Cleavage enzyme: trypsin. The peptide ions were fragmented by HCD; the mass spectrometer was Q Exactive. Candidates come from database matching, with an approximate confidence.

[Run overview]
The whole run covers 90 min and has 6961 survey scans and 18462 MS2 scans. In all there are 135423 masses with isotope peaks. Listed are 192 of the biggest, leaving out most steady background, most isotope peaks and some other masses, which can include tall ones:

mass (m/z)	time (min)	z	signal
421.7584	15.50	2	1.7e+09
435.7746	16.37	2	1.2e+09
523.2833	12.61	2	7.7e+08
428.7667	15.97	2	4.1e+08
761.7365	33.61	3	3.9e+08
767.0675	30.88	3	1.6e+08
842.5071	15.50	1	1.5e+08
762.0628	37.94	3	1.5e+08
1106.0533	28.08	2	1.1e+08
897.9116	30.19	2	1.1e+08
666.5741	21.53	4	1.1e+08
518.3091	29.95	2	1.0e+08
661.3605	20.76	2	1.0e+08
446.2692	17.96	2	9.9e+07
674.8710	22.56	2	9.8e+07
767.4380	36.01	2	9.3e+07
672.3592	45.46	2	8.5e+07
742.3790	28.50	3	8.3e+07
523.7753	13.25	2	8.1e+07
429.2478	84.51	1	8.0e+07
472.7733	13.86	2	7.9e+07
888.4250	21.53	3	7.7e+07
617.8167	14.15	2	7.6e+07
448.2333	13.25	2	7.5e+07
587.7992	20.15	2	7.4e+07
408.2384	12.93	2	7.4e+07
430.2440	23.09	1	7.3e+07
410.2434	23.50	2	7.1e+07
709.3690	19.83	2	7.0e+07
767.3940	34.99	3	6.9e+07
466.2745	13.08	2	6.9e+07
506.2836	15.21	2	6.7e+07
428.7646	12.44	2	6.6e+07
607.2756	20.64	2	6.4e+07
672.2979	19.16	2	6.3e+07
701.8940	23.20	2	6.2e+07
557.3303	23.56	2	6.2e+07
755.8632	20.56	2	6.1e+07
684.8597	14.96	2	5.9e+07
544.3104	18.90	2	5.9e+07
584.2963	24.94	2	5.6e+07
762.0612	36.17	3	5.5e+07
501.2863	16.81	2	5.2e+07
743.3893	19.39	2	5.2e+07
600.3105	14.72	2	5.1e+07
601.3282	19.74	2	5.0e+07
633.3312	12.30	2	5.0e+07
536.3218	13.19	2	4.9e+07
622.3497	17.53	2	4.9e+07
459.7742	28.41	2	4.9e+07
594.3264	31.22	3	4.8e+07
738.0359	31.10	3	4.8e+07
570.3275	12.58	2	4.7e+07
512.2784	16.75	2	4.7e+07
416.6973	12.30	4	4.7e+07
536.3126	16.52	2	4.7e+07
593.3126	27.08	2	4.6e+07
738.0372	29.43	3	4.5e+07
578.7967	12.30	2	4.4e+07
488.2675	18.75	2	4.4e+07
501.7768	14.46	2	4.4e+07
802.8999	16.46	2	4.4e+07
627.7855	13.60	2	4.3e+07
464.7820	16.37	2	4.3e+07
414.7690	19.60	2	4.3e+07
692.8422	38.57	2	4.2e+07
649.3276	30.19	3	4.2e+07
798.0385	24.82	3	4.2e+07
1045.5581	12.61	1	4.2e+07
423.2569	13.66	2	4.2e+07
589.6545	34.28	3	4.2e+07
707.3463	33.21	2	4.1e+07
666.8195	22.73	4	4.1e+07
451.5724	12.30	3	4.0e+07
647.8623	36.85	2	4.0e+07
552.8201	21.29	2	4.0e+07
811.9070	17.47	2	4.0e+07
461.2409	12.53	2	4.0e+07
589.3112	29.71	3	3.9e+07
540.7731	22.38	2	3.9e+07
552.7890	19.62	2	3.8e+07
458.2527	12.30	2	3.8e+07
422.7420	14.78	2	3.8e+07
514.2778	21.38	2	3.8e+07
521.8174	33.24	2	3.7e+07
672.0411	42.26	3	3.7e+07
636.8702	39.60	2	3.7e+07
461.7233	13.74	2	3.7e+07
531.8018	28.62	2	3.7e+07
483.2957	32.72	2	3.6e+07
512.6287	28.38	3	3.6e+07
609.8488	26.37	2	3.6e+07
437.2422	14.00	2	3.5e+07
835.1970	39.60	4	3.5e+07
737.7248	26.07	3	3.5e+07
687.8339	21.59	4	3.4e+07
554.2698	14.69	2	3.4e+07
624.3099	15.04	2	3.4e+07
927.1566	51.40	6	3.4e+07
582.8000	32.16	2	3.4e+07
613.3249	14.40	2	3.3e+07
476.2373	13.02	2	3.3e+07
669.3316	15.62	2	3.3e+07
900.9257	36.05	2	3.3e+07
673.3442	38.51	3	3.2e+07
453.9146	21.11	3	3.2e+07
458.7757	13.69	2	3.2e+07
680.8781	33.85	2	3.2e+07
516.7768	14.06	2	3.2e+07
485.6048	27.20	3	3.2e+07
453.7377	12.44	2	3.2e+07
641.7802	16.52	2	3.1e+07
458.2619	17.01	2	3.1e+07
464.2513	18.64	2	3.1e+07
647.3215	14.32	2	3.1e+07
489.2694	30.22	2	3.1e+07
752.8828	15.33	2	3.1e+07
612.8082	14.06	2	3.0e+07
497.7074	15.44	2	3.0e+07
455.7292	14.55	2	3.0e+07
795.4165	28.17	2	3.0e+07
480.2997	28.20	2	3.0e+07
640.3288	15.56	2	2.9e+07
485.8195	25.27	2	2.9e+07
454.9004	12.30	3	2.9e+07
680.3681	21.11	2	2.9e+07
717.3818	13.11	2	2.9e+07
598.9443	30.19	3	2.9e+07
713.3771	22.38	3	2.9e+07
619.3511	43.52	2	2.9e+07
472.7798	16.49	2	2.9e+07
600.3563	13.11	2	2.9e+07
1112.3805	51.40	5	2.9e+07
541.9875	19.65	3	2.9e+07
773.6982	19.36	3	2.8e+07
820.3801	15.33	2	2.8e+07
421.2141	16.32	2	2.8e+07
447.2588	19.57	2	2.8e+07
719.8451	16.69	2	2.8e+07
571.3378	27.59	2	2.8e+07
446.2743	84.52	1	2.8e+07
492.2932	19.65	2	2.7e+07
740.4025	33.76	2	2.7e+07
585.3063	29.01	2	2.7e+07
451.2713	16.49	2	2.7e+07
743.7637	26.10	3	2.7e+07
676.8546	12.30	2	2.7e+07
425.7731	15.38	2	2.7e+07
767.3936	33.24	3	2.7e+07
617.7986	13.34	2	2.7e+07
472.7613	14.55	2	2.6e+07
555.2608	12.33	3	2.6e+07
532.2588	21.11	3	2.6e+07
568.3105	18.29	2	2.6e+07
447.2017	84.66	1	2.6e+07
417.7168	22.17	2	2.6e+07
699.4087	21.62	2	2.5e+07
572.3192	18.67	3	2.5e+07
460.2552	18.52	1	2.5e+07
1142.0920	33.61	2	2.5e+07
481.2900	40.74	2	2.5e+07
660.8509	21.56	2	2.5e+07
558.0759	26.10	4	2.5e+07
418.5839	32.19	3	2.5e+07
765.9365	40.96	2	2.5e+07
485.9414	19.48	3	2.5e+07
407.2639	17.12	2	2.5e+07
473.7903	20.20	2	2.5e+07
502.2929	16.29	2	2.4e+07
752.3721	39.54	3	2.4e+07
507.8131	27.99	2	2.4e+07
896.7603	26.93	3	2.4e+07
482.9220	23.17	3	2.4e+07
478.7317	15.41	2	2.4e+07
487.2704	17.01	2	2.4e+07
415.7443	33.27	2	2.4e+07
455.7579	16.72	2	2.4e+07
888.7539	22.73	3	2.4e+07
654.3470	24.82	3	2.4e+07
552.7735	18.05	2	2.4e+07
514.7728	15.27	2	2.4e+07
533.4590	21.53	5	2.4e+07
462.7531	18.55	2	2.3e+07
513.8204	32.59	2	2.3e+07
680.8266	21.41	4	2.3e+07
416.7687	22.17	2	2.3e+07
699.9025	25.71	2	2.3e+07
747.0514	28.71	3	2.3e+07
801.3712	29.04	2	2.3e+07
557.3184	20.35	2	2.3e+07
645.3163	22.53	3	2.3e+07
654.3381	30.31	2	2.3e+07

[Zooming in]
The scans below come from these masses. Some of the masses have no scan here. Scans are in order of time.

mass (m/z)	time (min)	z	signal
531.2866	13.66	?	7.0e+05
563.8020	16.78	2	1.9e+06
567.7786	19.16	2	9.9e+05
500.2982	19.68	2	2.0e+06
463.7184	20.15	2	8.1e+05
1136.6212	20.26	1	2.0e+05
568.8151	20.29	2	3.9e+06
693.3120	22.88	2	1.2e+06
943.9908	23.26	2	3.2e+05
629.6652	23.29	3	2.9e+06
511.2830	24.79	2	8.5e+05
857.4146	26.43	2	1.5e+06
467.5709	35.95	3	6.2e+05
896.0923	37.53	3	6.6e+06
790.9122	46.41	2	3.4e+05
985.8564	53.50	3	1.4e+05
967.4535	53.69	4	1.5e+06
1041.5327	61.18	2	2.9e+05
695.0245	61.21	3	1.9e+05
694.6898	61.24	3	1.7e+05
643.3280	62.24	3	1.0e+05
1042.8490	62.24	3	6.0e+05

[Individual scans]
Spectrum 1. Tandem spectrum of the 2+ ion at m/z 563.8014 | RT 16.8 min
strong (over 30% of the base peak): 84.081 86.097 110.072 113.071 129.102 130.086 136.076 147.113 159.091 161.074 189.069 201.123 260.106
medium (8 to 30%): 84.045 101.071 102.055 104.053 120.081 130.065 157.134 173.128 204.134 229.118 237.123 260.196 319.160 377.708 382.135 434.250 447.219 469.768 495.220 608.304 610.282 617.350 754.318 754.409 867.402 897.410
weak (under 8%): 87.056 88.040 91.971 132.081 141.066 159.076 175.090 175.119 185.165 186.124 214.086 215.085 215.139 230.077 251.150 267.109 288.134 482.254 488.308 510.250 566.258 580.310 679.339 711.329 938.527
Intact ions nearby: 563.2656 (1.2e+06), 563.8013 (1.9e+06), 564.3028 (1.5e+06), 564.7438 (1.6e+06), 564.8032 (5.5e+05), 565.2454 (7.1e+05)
Peptide: GMALHEDILK
Confidence in the match: 0.99
Matched peaks:
ion	m/z
L/I immonium	86.097
y1	147.113
y1-H2O	129.102
K-NH3 immonium	84.081
b2	189.069
H immonium	110.072
int(DI-CO)	201.123
y1-NH3	130.086
b3	260.106
a2	161.074
int(DI)	229.118
y6	754.409
y6 2+	377.708
y2	260.196
int(HED)	382.135
b7	754.318
E immonium	102.055
int(LHED)	495.220
y5	617.350
b8	867.402
M immonium	104.053
y8 2+	469.768
y7 2+	434.250
E-H2O immonium	84.045
int(LH)	251.150
y8	938.527
a5	482.254
y4	488.308
int(HE)	267.109
b5	510.250
D immonium	88.040

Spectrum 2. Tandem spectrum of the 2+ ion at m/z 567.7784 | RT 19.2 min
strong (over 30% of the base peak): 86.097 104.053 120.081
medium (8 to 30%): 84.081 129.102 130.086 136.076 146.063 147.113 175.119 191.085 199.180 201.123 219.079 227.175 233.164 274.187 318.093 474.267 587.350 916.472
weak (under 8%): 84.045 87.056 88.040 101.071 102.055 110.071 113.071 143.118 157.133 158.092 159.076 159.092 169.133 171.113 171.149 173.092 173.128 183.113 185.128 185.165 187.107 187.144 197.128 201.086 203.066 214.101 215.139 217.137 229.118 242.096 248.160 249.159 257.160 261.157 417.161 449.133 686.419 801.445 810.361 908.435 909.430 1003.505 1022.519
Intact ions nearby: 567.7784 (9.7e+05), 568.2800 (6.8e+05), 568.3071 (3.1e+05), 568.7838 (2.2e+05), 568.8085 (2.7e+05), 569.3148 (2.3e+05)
Peptide: MSDDVIAEVR
Confidence in the match: 0.99
Matched peaks:
ion	m/z
L/I immonium	86.097
M immonium	104.053
y5	587.350
y2	274.187
y1	175.119
int(EV-CO)	201.123
a2	191.085
y4	474.267
int(SDD)	318.093
b2	219.079
y8	916.472
y9	1003.505
int(IA-CO)	157.133
int(IA)	185.128
b4	449.133
E immonium	102.055
E-H2O immonium	84.045
y7	801.445
y6	686.419
int(EV)	229.118
int(AE-CO)	173.092
y1-NH3	158.092
y2-NH3	257.160
int(AE)	201.086
D immonium	88.040
int(SDDV)	417.161
int(SD)	203.066

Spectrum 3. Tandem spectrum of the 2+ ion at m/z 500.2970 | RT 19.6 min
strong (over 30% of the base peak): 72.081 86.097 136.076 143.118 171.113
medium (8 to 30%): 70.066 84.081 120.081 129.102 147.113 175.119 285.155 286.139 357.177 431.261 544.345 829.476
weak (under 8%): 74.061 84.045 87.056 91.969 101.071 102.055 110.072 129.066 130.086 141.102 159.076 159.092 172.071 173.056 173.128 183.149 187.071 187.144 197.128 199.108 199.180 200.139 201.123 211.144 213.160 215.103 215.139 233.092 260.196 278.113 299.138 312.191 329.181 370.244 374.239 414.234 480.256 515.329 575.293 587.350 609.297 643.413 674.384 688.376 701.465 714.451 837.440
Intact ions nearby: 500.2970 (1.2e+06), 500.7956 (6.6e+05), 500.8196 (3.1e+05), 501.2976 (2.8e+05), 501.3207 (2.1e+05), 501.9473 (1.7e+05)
Peptide: AVDAVLGNIK
Confidence in the match: 0.99
Matched peaks:
ion	m/z
a2	143.118
L/I immonium	86.097
V immonium	72.081
b2	171.113
b3	286.139
y1-H2O	129.102
y4	431.261
y5	544.345
y1	147.113
int(LGN)	285.155
K-NH3 immonium	84.081
b4	357.177
y8	829.476
y1-NH3	130.086
int(DA)	187.071
y6	643.413
int(DA-CO)	159.076
y7	714.451
N immonium	87.056
y2	260.196
int(VD)	215.103
a4	329.181
y3	374.239
int(GN)	172.071
y4-NH3	414.234
int(VL)	213.160

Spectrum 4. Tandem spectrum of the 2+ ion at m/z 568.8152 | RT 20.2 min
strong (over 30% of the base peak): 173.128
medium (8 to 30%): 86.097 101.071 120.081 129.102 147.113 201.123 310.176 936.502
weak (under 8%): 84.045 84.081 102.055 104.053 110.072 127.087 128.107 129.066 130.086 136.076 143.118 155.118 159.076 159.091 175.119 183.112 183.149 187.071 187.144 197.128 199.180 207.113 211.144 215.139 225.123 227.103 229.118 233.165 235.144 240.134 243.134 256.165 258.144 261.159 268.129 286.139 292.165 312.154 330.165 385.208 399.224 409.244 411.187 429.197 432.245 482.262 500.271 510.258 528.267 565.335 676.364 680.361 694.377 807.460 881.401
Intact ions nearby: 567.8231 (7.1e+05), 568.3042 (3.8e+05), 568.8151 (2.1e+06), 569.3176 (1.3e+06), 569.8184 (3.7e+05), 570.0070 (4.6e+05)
Peptide: TVEIEGVVYK
Confidence in the match: 0.99
Matched peaks:
ion	m/z
a2	173.128
L/I immonium	86.097
b2	201.123
y1-H2O	129.102
y2	310.176
y1	147.113
y8	936.502
K-NH3 immonium	84.081
Y immonium	136.076
y3	409.244
b3	330.165
E-H2O immonium	84.045
E immonium	102.055
y6	694.377
y5	565.335
int(EI-CO)	215.139
y1-NH3	130.086
y7	807.460
int(EGV)	286.139
int(EG)	187.071
int(VE)	229.118
int(EI)	243.134
int(EI-H2O)	225.123
int(GVV)	256.165
int(EG-CO)	159.076
int(EIEG)	429.197
y6-H2O	676.364
int(EGV-H2O)	268.129
int(IEGV)	399.224
b2-H2O	183.112
int(EGVV)	385.208
y2-H2O	292.165
b3-H2O	312.154

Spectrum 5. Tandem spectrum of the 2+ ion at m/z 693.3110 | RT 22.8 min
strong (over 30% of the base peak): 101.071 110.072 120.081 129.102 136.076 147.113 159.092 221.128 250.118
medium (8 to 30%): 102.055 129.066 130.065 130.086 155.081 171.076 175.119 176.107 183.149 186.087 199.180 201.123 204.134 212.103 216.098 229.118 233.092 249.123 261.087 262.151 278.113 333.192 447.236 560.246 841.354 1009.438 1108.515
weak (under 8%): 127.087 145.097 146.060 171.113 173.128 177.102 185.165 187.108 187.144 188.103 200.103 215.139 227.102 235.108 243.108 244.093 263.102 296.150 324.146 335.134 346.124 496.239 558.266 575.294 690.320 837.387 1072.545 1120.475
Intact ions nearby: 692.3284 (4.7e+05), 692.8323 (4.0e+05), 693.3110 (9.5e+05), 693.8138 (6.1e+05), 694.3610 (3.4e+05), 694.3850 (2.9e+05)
Peptide: TFQGDFDQNWK
Confidence in the match: 0.99
Matched peaks:
ion	m/z
a2	221.128
F immonium	120.081
Q immonium	101.071
W immonium	159.092
y1-H2O	129.102
y1	147.113
b2	249.123
y1-NH3	130.086
y8	1009.438
y2	333.192
y9-H2O 2+	560.246
y3	447.236
y5	690.320
y4	575.294
y9-NH3	1120.475
y4-NH3	558.266
y6	837.387

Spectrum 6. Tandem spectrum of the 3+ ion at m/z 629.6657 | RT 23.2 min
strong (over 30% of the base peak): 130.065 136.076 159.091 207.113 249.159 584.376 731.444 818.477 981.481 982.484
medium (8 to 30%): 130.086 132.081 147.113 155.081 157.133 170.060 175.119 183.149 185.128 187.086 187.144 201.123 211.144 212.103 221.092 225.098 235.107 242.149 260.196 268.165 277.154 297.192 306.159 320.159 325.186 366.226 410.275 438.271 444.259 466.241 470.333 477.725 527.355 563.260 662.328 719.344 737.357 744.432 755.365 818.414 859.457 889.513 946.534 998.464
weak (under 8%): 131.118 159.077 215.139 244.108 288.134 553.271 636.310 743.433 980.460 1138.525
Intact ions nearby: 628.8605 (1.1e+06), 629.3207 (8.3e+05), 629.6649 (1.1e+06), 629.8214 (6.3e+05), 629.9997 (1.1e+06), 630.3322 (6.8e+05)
Peptide: LQSHSTTWGASFGGPIIK
Confidence in the match: 0.99
Matched peaks:
ion	m/z
y6	584.376
W immonium	159.091
y8	818.477
y7	731.444
int(GGPI)	325.186
y1	147.113
y2	260.196
y10	946.534
y5	527.355
y4	470.333
int(GPI)	268.165
int(GGP)	212.103
b2	242.149
b7-H2O	737.357
y1-NH3	130.086
b7	755.365
y3 2+	187.144
y9	889.513
b9	998.464
y7 2+	366.226
b4	466.241
b9-H2O	980.460
b11-H2O	1138.525
b6-H2O	636.310
b5	553.271

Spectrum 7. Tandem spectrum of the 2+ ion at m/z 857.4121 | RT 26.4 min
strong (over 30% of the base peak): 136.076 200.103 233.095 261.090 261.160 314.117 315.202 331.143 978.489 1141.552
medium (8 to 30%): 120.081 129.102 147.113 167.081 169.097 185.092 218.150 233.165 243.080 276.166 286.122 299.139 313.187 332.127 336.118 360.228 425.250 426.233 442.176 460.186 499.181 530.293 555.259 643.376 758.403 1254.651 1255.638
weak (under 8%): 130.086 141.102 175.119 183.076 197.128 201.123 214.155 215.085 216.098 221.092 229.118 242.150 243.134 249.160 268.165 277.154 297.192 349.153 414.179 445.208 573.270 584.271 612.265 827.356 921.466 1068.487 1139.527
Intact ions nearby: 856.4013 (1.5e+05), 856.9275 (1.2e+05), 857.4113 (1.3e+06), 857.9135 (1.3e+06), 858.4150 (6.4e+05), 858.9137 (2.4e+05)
Peptide: EMAQLYGYDISQPAK
Confidence in the match: 0.99
Matched peaks:
ion	m/z
y3	315.202
int(AQ)	200.103
y10	1141.552
y9	978.489
Y immonium	136.076
int(MAQ)	331.143
a2	233.095
b3-H2O	314.117
b2	261.090
b4-H2O	442.176
y5	530.293
y1	147.113
y6	643.376
y7	758.403
y1-H2O	129.102
y4-NH3	426.233
y2	218.150
b5-H2O	555.259
int(GYD)	336.118
b2-H2O	243.080
b4	460.186
int(YGYD)	499.181
int(AQL)	313.187
b3	332.127
y4-H2O	425.250
int(PA)	169.097
int(QL-CO)	214.155
y8	921.466
y1-NH3	130.086
y2-NH3	201.123
int(LY-CO)	249.160
y3-H2O	297.192
b5	573.270
int(QL)	242.150
int(YG)	221.092
int(SQ)	216.098
int(LY)	277.154
int(PA-CO)	141.102
int(DI)	229.118

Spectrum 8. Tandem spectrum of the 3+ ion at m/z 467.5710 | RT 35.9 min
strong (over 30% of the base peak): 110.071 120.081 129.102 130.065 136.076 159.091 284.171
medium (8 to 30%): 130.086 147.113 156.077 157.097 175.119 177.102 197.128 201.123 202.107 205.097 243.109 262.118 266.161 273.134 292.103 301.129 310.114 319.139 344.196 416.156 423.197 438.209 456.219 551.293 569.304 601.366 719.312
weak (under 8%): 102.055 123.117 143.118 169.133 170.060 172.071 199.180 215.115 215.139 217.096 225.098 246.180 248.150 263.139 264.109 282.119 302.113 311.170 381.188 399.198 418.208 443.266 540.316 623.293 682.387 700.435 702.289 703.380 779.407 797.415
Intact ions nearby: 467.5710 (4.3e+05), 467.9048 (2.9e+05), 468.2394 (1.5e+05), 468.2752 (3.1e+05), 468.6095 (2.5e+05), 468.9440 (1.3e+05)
Peptide: VGFNWDILGN[Deamidated]HK
Confidence in the match: 0.99
Matched peaks:
ion	m/z
F immonium	120.081
y2	284.171
a2	129.102
H immonium	110.071
W immonium	159.091
int(GF-CO)	177.102
y4	456.219
y2-H2O	266.161
int(GN[Deamidated]H)	310.114
y4-H2O	438.209
y1	147.113
y5	569.304
y1-NH3	130.086
int(FN)	262.118
b2	157.097
int(NWD)	416.156
int(GF)	205.097
int(GFN)	319.139
int(LGN[Deamidated]H)	423.197
int(NW)	301.129
b6	719.312
int(NW-CO)	273.134
y3-H2O	381.188
int(WD)	302.113
y7	797.415
b4	418.208
y3	399.198
b6-NH3	702.289
y6	682.387
y7-H2O	779.407

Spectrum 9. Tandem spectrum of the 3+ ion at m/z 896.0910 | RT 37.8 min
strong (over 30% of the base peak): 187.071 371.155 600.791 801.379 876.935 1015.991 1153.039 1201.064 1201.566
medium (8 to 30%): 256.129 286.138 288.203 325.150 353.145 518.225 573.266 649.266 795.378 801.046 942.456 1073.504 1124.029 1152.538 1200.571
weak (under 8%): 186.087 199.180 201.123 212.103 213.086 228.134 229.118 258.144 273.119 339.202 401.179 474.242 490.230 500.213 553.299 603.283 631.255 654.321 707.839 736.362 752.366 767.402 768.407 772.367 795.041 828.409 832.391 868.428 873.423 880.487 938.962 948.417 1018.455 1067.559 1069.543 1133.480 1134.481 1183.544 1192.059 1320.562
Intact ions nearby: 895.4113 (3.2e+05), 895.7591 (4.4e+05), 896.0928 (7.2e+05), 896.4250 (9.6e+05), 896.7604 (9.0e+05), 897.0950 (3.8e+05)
Peptide: DAVPGTDFMPLQVDYREQYSAAGR
Confidence in the match: 0.99
Matched peaks:
ion	m/z
y15 2+	876.935
y21 2+ isotope	1201.566
y10 2+	600.791
y21 2+	1201.064
y17 2+	1015.991
b2	187.071
int(PGTD)	371.155
y20 2+ isotope	1153.039
y21 3+ isotope	801.379
y16 2+	942.456
y20 2+	1152.538
y21 3+	801.046
y18 2+	1073.504
int(PGT)	256.129
y10	1200.571
y19 2+	1124.029
int(PGTDF)	518.225
b3	286.138
int(PGTDFM)	649.266
int(PLQ)	339.202
int(PLQVD)	553.299
y14 2+	828.409
y21-H2O 2+	1192.059
y10-NH3	1183.544
int(QV)	228.134
a3	258.144
y15-NH3 2+	868.428
y7	752.366
y12 2+	707.839
Further peaks fit a co-eluting peptide: ERDPGVLIGEVEAWDADQTEANNR/3 at m/z 895.42, with b3 401.179, y4 474.242, y5 603.283, b6 654.321, b7 767.402, y7 832.391, b8 880.487, y9 1018.455, y10 1133.480

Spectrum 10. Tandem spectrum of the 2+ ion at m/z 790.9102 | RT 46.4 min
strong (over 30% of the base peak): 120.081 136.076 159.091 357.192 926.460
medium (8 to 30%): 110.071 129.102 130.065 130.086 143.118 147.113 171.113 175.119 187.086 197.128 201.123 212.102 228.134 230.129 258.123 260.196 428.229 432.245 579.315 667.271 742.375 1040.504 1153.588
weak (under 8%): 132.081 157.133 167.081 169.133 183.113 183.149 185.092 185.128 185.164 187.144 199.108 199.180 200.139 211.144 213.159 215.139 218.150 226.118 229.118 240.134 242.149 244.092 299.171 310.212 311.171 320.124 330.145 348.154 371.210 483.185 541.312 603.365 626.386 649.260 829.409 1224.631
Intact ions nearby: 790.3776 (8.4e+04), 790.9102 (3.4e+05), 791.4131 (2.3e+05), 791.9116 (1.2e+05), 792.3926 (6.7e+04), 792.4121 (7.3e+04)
Peptide: GIWALNPSYFGDIK
Confidence in the match: 0.99
Matched peaks:
ion	m/z
W immonium	159.091
y8	926.460
Y immonium	136.076
F immonium	120.081
b3	357.192
y1-H2O	129.102
int(WA)	258.123
b4	428.229
y9	1040.504
y1	147.113
int(PSYFGD)	667.271
y2	260.196
a2	143.118
y5	579.315
b2	171.113
int(DI-CO)	201.123
y10	1153.588
y4	432.245
y1-NH3	130.086
int(WA-CO)	230.129
int(LN)	228.134
y6	742.375
int(NP)	212.102
y7	829.409
int(PS)	185.092
y11	1224.631
int(FGD)	320.124
int(LN-CO)	200.139
int(DI)	229.118
int(PSY)	348.154
int(ALN)	299.171
int(AL)	185.128
int(YFGD)	483.185
int(PS-H2O)	167.081
int(AL-CO)	157.133
int(IWA)	371.210
int(PSY-H2O)	330.145
b5	541.312

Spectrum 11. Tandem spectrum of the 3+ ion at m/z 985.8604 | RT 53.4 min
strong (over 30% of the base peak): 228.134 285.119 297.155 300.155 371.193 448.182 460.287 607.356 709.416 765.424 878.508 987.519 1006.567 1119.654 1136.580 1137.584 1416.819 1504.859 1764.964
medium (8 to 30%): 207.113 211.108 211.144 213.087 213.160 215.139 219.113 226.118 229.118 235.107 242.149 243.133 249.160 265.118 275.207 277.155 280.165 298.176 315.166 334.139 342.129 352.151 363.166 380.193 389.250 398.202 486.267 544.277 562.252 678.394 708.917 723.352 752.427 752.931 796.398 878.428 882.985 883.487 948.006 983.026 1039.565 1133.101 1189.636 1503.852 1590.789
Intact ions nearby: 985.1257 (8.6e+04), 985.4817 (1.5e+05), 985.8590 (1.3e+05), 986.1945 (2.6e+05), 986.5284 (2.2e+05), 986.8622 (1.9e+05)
Peptide: INSTYLDALAEGGFSPSILQISAFANKK
Confidence in the match: 0.99
Matched peaks:
ion	m/z
y7	765.424
y13	1416.819
b2	228.134
y10	1119.654
int(LDA)	300.155
y5	607.356
y9	1006.567
y8	878.508
y14 isotope	1504.859
y13 2+ isotope	709.416
b3-H2O	297.155
int(DALA)	371.193
y4	460.287
y17	1764.964
y13 2+	708.917
int(LQ)	242.149
b2-NH3	211.108
y14	1503.852
b8	878.428
y17 2+ isotope	883.487
int(FS)	235.107
int(STY-H2O)	334.139
int(YL-CO)	249.160
int(PSI)	298.176
y14 2+ isotope	752.931
b3	315.166
b4-H2O	398.202
y3	389.250
int(TY)	265.118
int(PSI-H2O)	280.165
y6	678.394
y19 2+	983.026
int(LD)	229.118
b5-NH3	562.252
y14 2+	752.427
y17 2+	882.985
int(YL)	277.155
int(AF)	219.113
int(FS-CO)	207.113
y2	275.207
y20 2+	1039.565
int(STY)	352.151

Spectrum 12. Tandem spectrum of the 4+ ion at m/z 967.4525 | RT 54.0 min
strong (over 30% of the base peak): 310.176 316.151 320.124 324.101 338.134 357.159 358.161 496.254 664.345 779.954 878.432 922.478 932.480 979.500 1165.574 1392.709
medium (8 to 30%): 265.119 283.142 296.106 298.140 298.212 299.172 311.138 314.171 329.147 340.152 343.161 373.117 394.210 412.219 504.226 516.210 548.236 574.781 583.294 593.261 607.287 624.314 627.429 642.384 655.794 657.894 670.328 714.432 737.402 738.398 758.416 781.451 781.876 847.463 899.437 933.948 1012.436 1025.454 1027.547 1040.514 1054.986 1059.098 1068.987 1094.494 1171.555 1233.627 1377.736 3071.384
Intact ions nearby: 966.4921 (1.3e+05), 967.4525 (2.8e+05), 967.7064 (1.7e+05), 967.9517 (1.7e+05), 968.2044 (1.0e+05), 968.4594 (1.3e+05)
Peptide: SYSIDPC[Carbamidomethyl]VFKDDDGKIYC[Carbamidomethyl]YFGGIWGGQLQWYK with an M+1 precursor
Confidence in the match: 0.90
Matched peaks:
ion	m/z
y8	979.500
y2	310.176
y3	496.254
b3-H2O	320.124
y9	1165.574
b3	338.134
int(PC[Carbamidomethyl]V)	357.159
int(SID)	316.151
y7	922.478
y12	1392.709
y4	624.314
y9-NH3 2+	574.781
y4-NH3	607.287
y5	737.402
int(DPC[Carbamidomethyl])	373.117
y9 2+	583.294
int(SID-H2O)	298.140
int(PC[Carbamidomethyl]VF)	504.226
b5-H2O	548.236
int(GQL)	299.172

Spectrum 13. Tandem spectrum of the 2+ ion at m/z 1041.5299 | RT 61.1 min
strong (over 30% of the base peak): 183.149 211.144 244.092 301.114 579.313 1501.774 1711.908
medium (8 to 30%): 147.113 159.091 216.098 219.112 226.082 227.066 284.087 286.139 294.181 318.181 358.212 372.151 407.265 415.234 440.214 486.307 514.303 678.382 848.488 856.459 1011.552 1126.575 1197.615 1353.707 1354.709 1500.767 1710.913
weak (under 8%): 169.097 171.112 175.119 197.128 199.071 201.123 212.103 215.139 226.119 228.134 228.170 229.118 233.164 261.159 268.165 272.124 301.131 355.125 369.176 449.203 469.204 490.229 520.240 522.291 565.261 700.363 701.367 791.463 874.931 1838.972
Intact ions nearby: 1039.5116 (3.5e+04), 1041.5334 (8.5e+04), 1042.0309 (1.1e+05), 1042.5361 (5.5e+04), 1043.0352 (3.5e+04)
Peptide: NEGAPIFGVADYGIVGDLFK
Confidence in the match: 0.99
Matched peaks:
ion	m/z
b2	244.092
b3	301.114
int(PI-CO)	183.149
y5	579.313
y14 isotope	1501.774
int(PI)	211.144
y16 isotope	1711.908
y6	678.382
y11	1197.615
y14	1500.767
y13 isotope	1354.709
y13	1353.707
b2-H2O	226.082
y9	1011.552
b4	372.151
y10	1126.575
int(PIFG)	415.234
y8	848.488
int(PIF)	358.212
a2	216.098
y16	1710.913
b3-NH3	284.087
int(IFG)	318.181
b2-NH3	227.066
int(PIFGV)	514.303
y1	147.113
y2	294.181
int(VAD)	286.139
y3	407.265
b4-NH3	355.125
int(GVA)	228.134
int(AP)	169.097
int(VGD)	272.124
int(DL-CO)	201.123
y4	522.291
int(IF-CO)	233.164
int(VADY)	449.203
int(GAP)	226.119
b5	469.204
int(DL)	229.118
b6-NH3	565.261
y18	1838.972
int(IF)	261.159
int(VA)	171.112
y7	791.463

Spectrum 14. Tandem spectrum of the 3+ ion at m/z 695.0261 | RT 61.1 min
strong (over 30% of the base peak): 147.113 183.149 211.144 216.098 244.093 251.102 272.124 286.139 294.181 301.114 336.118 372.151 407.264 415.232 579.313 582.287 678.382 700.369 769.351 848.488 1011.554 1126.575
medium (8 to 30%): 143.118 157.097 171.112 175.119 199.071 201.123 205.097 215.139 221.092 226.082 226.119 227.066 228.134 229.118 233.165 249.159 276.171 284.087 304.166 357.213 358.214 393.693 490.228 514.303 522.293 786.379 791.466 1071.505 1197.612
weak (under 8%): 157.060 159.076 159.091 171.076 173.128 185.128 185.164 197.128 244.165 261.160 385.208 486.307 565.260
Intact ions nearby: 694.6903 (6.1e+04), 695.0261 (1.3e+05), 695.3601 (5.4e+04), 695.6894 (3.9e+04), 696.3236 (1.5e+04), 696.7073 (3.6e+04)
Peptide: NEGAPIFGVADYGIVGDLFK with an M+1 precursor
Confidence in the match: 0.99
Matched peaks:
ion	m/z
y6	678.382
y8	848.488
y5	579.313
b2	244.093
int(PI-CO)	183.149
b3	301.114
y2	294.181
int(VAD)	286.139
b4	372.151
b6	582.287
a2	216.098
b8-NH3	769.351
y1	147.113
y3	407.264
int(PI)	211.144
int(VGD)	272.124
y10	1126.575
int(PIFG)	415.232
int(DYG)	336.118
y9	1011.554
int(DL-CO)	201.123
y7	791.466
b8	786.379
b2-H2O	226.082
y11	1197.612
int(PIF)	358.214
int(GV)	157.097
int(VA)	171.112
int(YG)	221.092
b2-NH3	227.066
y2-H2O	276.171
y4	522.293
int(VA-CO)	143.118
int(PIFGV)	514.303
int(FGV)	304.166
int(GAP)	226.119
int(FG)	205.097
int(IF-CO)	233.165
int(GVA)	228.134
int(DL)	229.118
b3-NH3	284.087
b11	1071.505
int(IVGD)	385.208
b6-NH3	565.260
int(IF)	261.160

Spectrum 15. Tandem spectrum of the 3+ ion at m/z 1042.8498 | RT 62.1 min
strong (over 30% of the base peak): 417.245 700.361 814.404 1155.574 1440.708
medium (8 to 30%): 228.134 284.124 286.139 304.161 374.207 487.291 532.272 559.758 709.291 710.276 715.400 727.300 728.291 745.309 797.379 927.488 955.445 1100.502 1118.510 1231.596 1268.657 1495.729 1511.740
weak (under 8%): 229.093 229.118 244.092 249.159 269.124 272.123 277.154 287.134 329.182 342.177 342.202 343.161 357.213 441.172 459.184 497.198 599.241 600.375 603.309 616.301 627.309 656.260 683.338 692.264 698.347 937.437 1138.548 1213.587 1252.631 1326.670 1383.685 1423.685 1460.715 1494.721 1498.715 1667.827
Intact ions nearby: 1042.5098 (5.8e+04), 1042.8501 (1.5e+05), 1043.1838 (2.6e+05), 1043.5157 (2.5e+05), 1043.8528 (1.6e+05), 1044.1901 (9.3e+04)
Peptide: GAGTN[Deamidated]GNTAPLYIIDGVAGDINNLNPADIER
Confidence in the match: 0.95
Matched peaks:
ion	m/z
y6	700.361
y7	814.404
y3	417.245
y10	1155.574
y13	1440.708
b9-H2O	727.300
y14	1511.740
y8	927.488
int(PLY)	374.207
y4	532.272
b12	1118.510
y2	304.161
int(IDG)	286.139
b13	1231.596
y11	1268.657
b12-H2O	1100.502
int(PLYIID)	715.400
int(IN)	228.134
b9	745.309
b11	955.445
int(PAD)	284.124
int(PLYI)	487.291
y7-NH3	797.379
y14-NH3 isotope	1495.729
b13-H2O	1213.587
int(INN)	342.177
y12	1383.685
int(DIN)	343.161
int(DGV)	272.123
b4	287.134
int(AGD)	244.092
y10-NH3	1138.548
int(ID)	229.118
y14-NH3	1494.721
int(PLYII)	600.375
b11-H2O	937.437
y16	1667.827
y5	603.309
y13-NH3	1423.685
b8-H2O	656.260
int(NN)	229.093
b4-H2O	269.124
b14-H2O	1326.670
b6	459.184
y6-NH3	683.338
b6-H2O	441.172
b16-H2O	1498.715
int(IID)	342.202
int(LY-CO)	249.159
int(LY)	277.154

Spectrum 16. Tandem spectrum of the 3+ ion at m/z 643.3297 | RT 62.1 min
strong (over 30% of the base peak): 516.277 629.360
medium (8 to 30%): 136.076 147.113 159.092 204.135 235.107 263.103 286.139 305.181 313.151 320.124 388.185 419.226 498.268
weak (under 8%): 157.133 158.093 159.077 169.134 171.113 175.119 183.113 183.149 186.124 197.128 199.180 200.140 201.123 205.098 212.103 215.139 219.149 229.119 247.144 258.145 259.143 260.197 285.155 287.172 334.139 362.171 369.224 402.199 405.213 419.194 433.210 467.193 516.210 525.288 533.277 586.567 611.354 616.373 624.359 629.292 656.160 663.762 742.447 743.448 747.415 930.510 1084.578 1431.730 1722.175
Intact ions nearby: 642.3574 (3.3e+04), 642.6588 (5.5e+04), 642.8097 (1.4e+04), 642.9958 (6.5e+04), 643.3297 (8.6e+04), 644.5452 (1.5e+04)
Peptide: LGDFVDFGFDALLPNTGK with an M+2 precursor
Confidence in the match: 0.99
Matched peaks:
ion	m/z
y5	516.277
y6	629.360
y3	305.181
int(DF-CO)	235.107
int(GDF)	320.124
b3	286.139
int(DF)	263.103
y5-H2O	498.268
int(PNT)	313.151
y4	419.226
y1	147.113
y2	204.135
int(PN)	212.103
int(DFV)	362.171
y7 isotope	743.448
y7	742.447
b4	433.210
int(DFGF)	467.193
int(FG)	205.098
y4-NH3	402.199
int(FV-CO)	219.149
y2-H2O	186.124
int(FDA)	334.139
y3-H2O	287.172
b2	171.113
a4	405.213
int(TG)	159.077
y6-H2O	611.354
b6-H2O	629.292
a3	258.145
int(FV)	247.144
int(GDFV)	419.194

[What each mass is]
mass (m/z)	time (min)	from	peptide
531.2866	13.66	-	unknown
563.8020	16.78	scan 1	GMALHEDILK
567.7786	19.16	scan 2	MSDDVIAEVR
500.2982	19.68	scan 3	AVDAVLGNIK
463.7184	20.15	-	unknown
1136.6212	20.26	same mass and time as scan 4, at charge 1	TVEIEGVVYK
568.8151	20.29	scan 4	TVEIEGVVYK
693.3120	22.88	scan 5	TFQGDFDQNWK
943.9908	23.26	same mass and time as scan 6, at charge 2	LQSHSTTWGASFGGPIIK
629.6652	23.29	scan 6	LQSHSTTWGASFGGPIIK
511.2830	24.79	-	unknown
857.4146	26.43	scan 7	EMAQLYGYDISQPAK
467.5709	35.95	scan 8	VGFNWDILGN[Deamidated]HK
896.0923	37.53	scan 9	DAVPGTDFMPLQVDYREQYSAAGR
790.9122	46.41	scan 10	GIWALNPSYFGDIK
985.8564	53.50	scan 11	INSTYLDALAEGGFSPSILQISAFANKK
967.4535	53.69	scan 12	SYSIDPC[Carbamidomethyl]VFKDDDGKIYC[Carbamidomethyl]YFGGIWGGQLQWYK with an M+1 precursor
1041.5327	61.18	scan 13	NEGAPIFGVADYGIVGDLFK
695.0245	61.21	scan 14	NEGAPIFGVADYGIVGDLFK with an M+1 precursor
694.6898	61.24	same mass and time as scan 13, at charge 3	NEGAPIFGVADYGIVGDLFK
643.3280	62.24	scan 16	LGDFVDFGFDALLPNTGK with an M+2 precursor
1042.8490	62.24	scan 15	GAGTN[Deamidated]GNTAPLYIIDGVAGDINNLNPADIER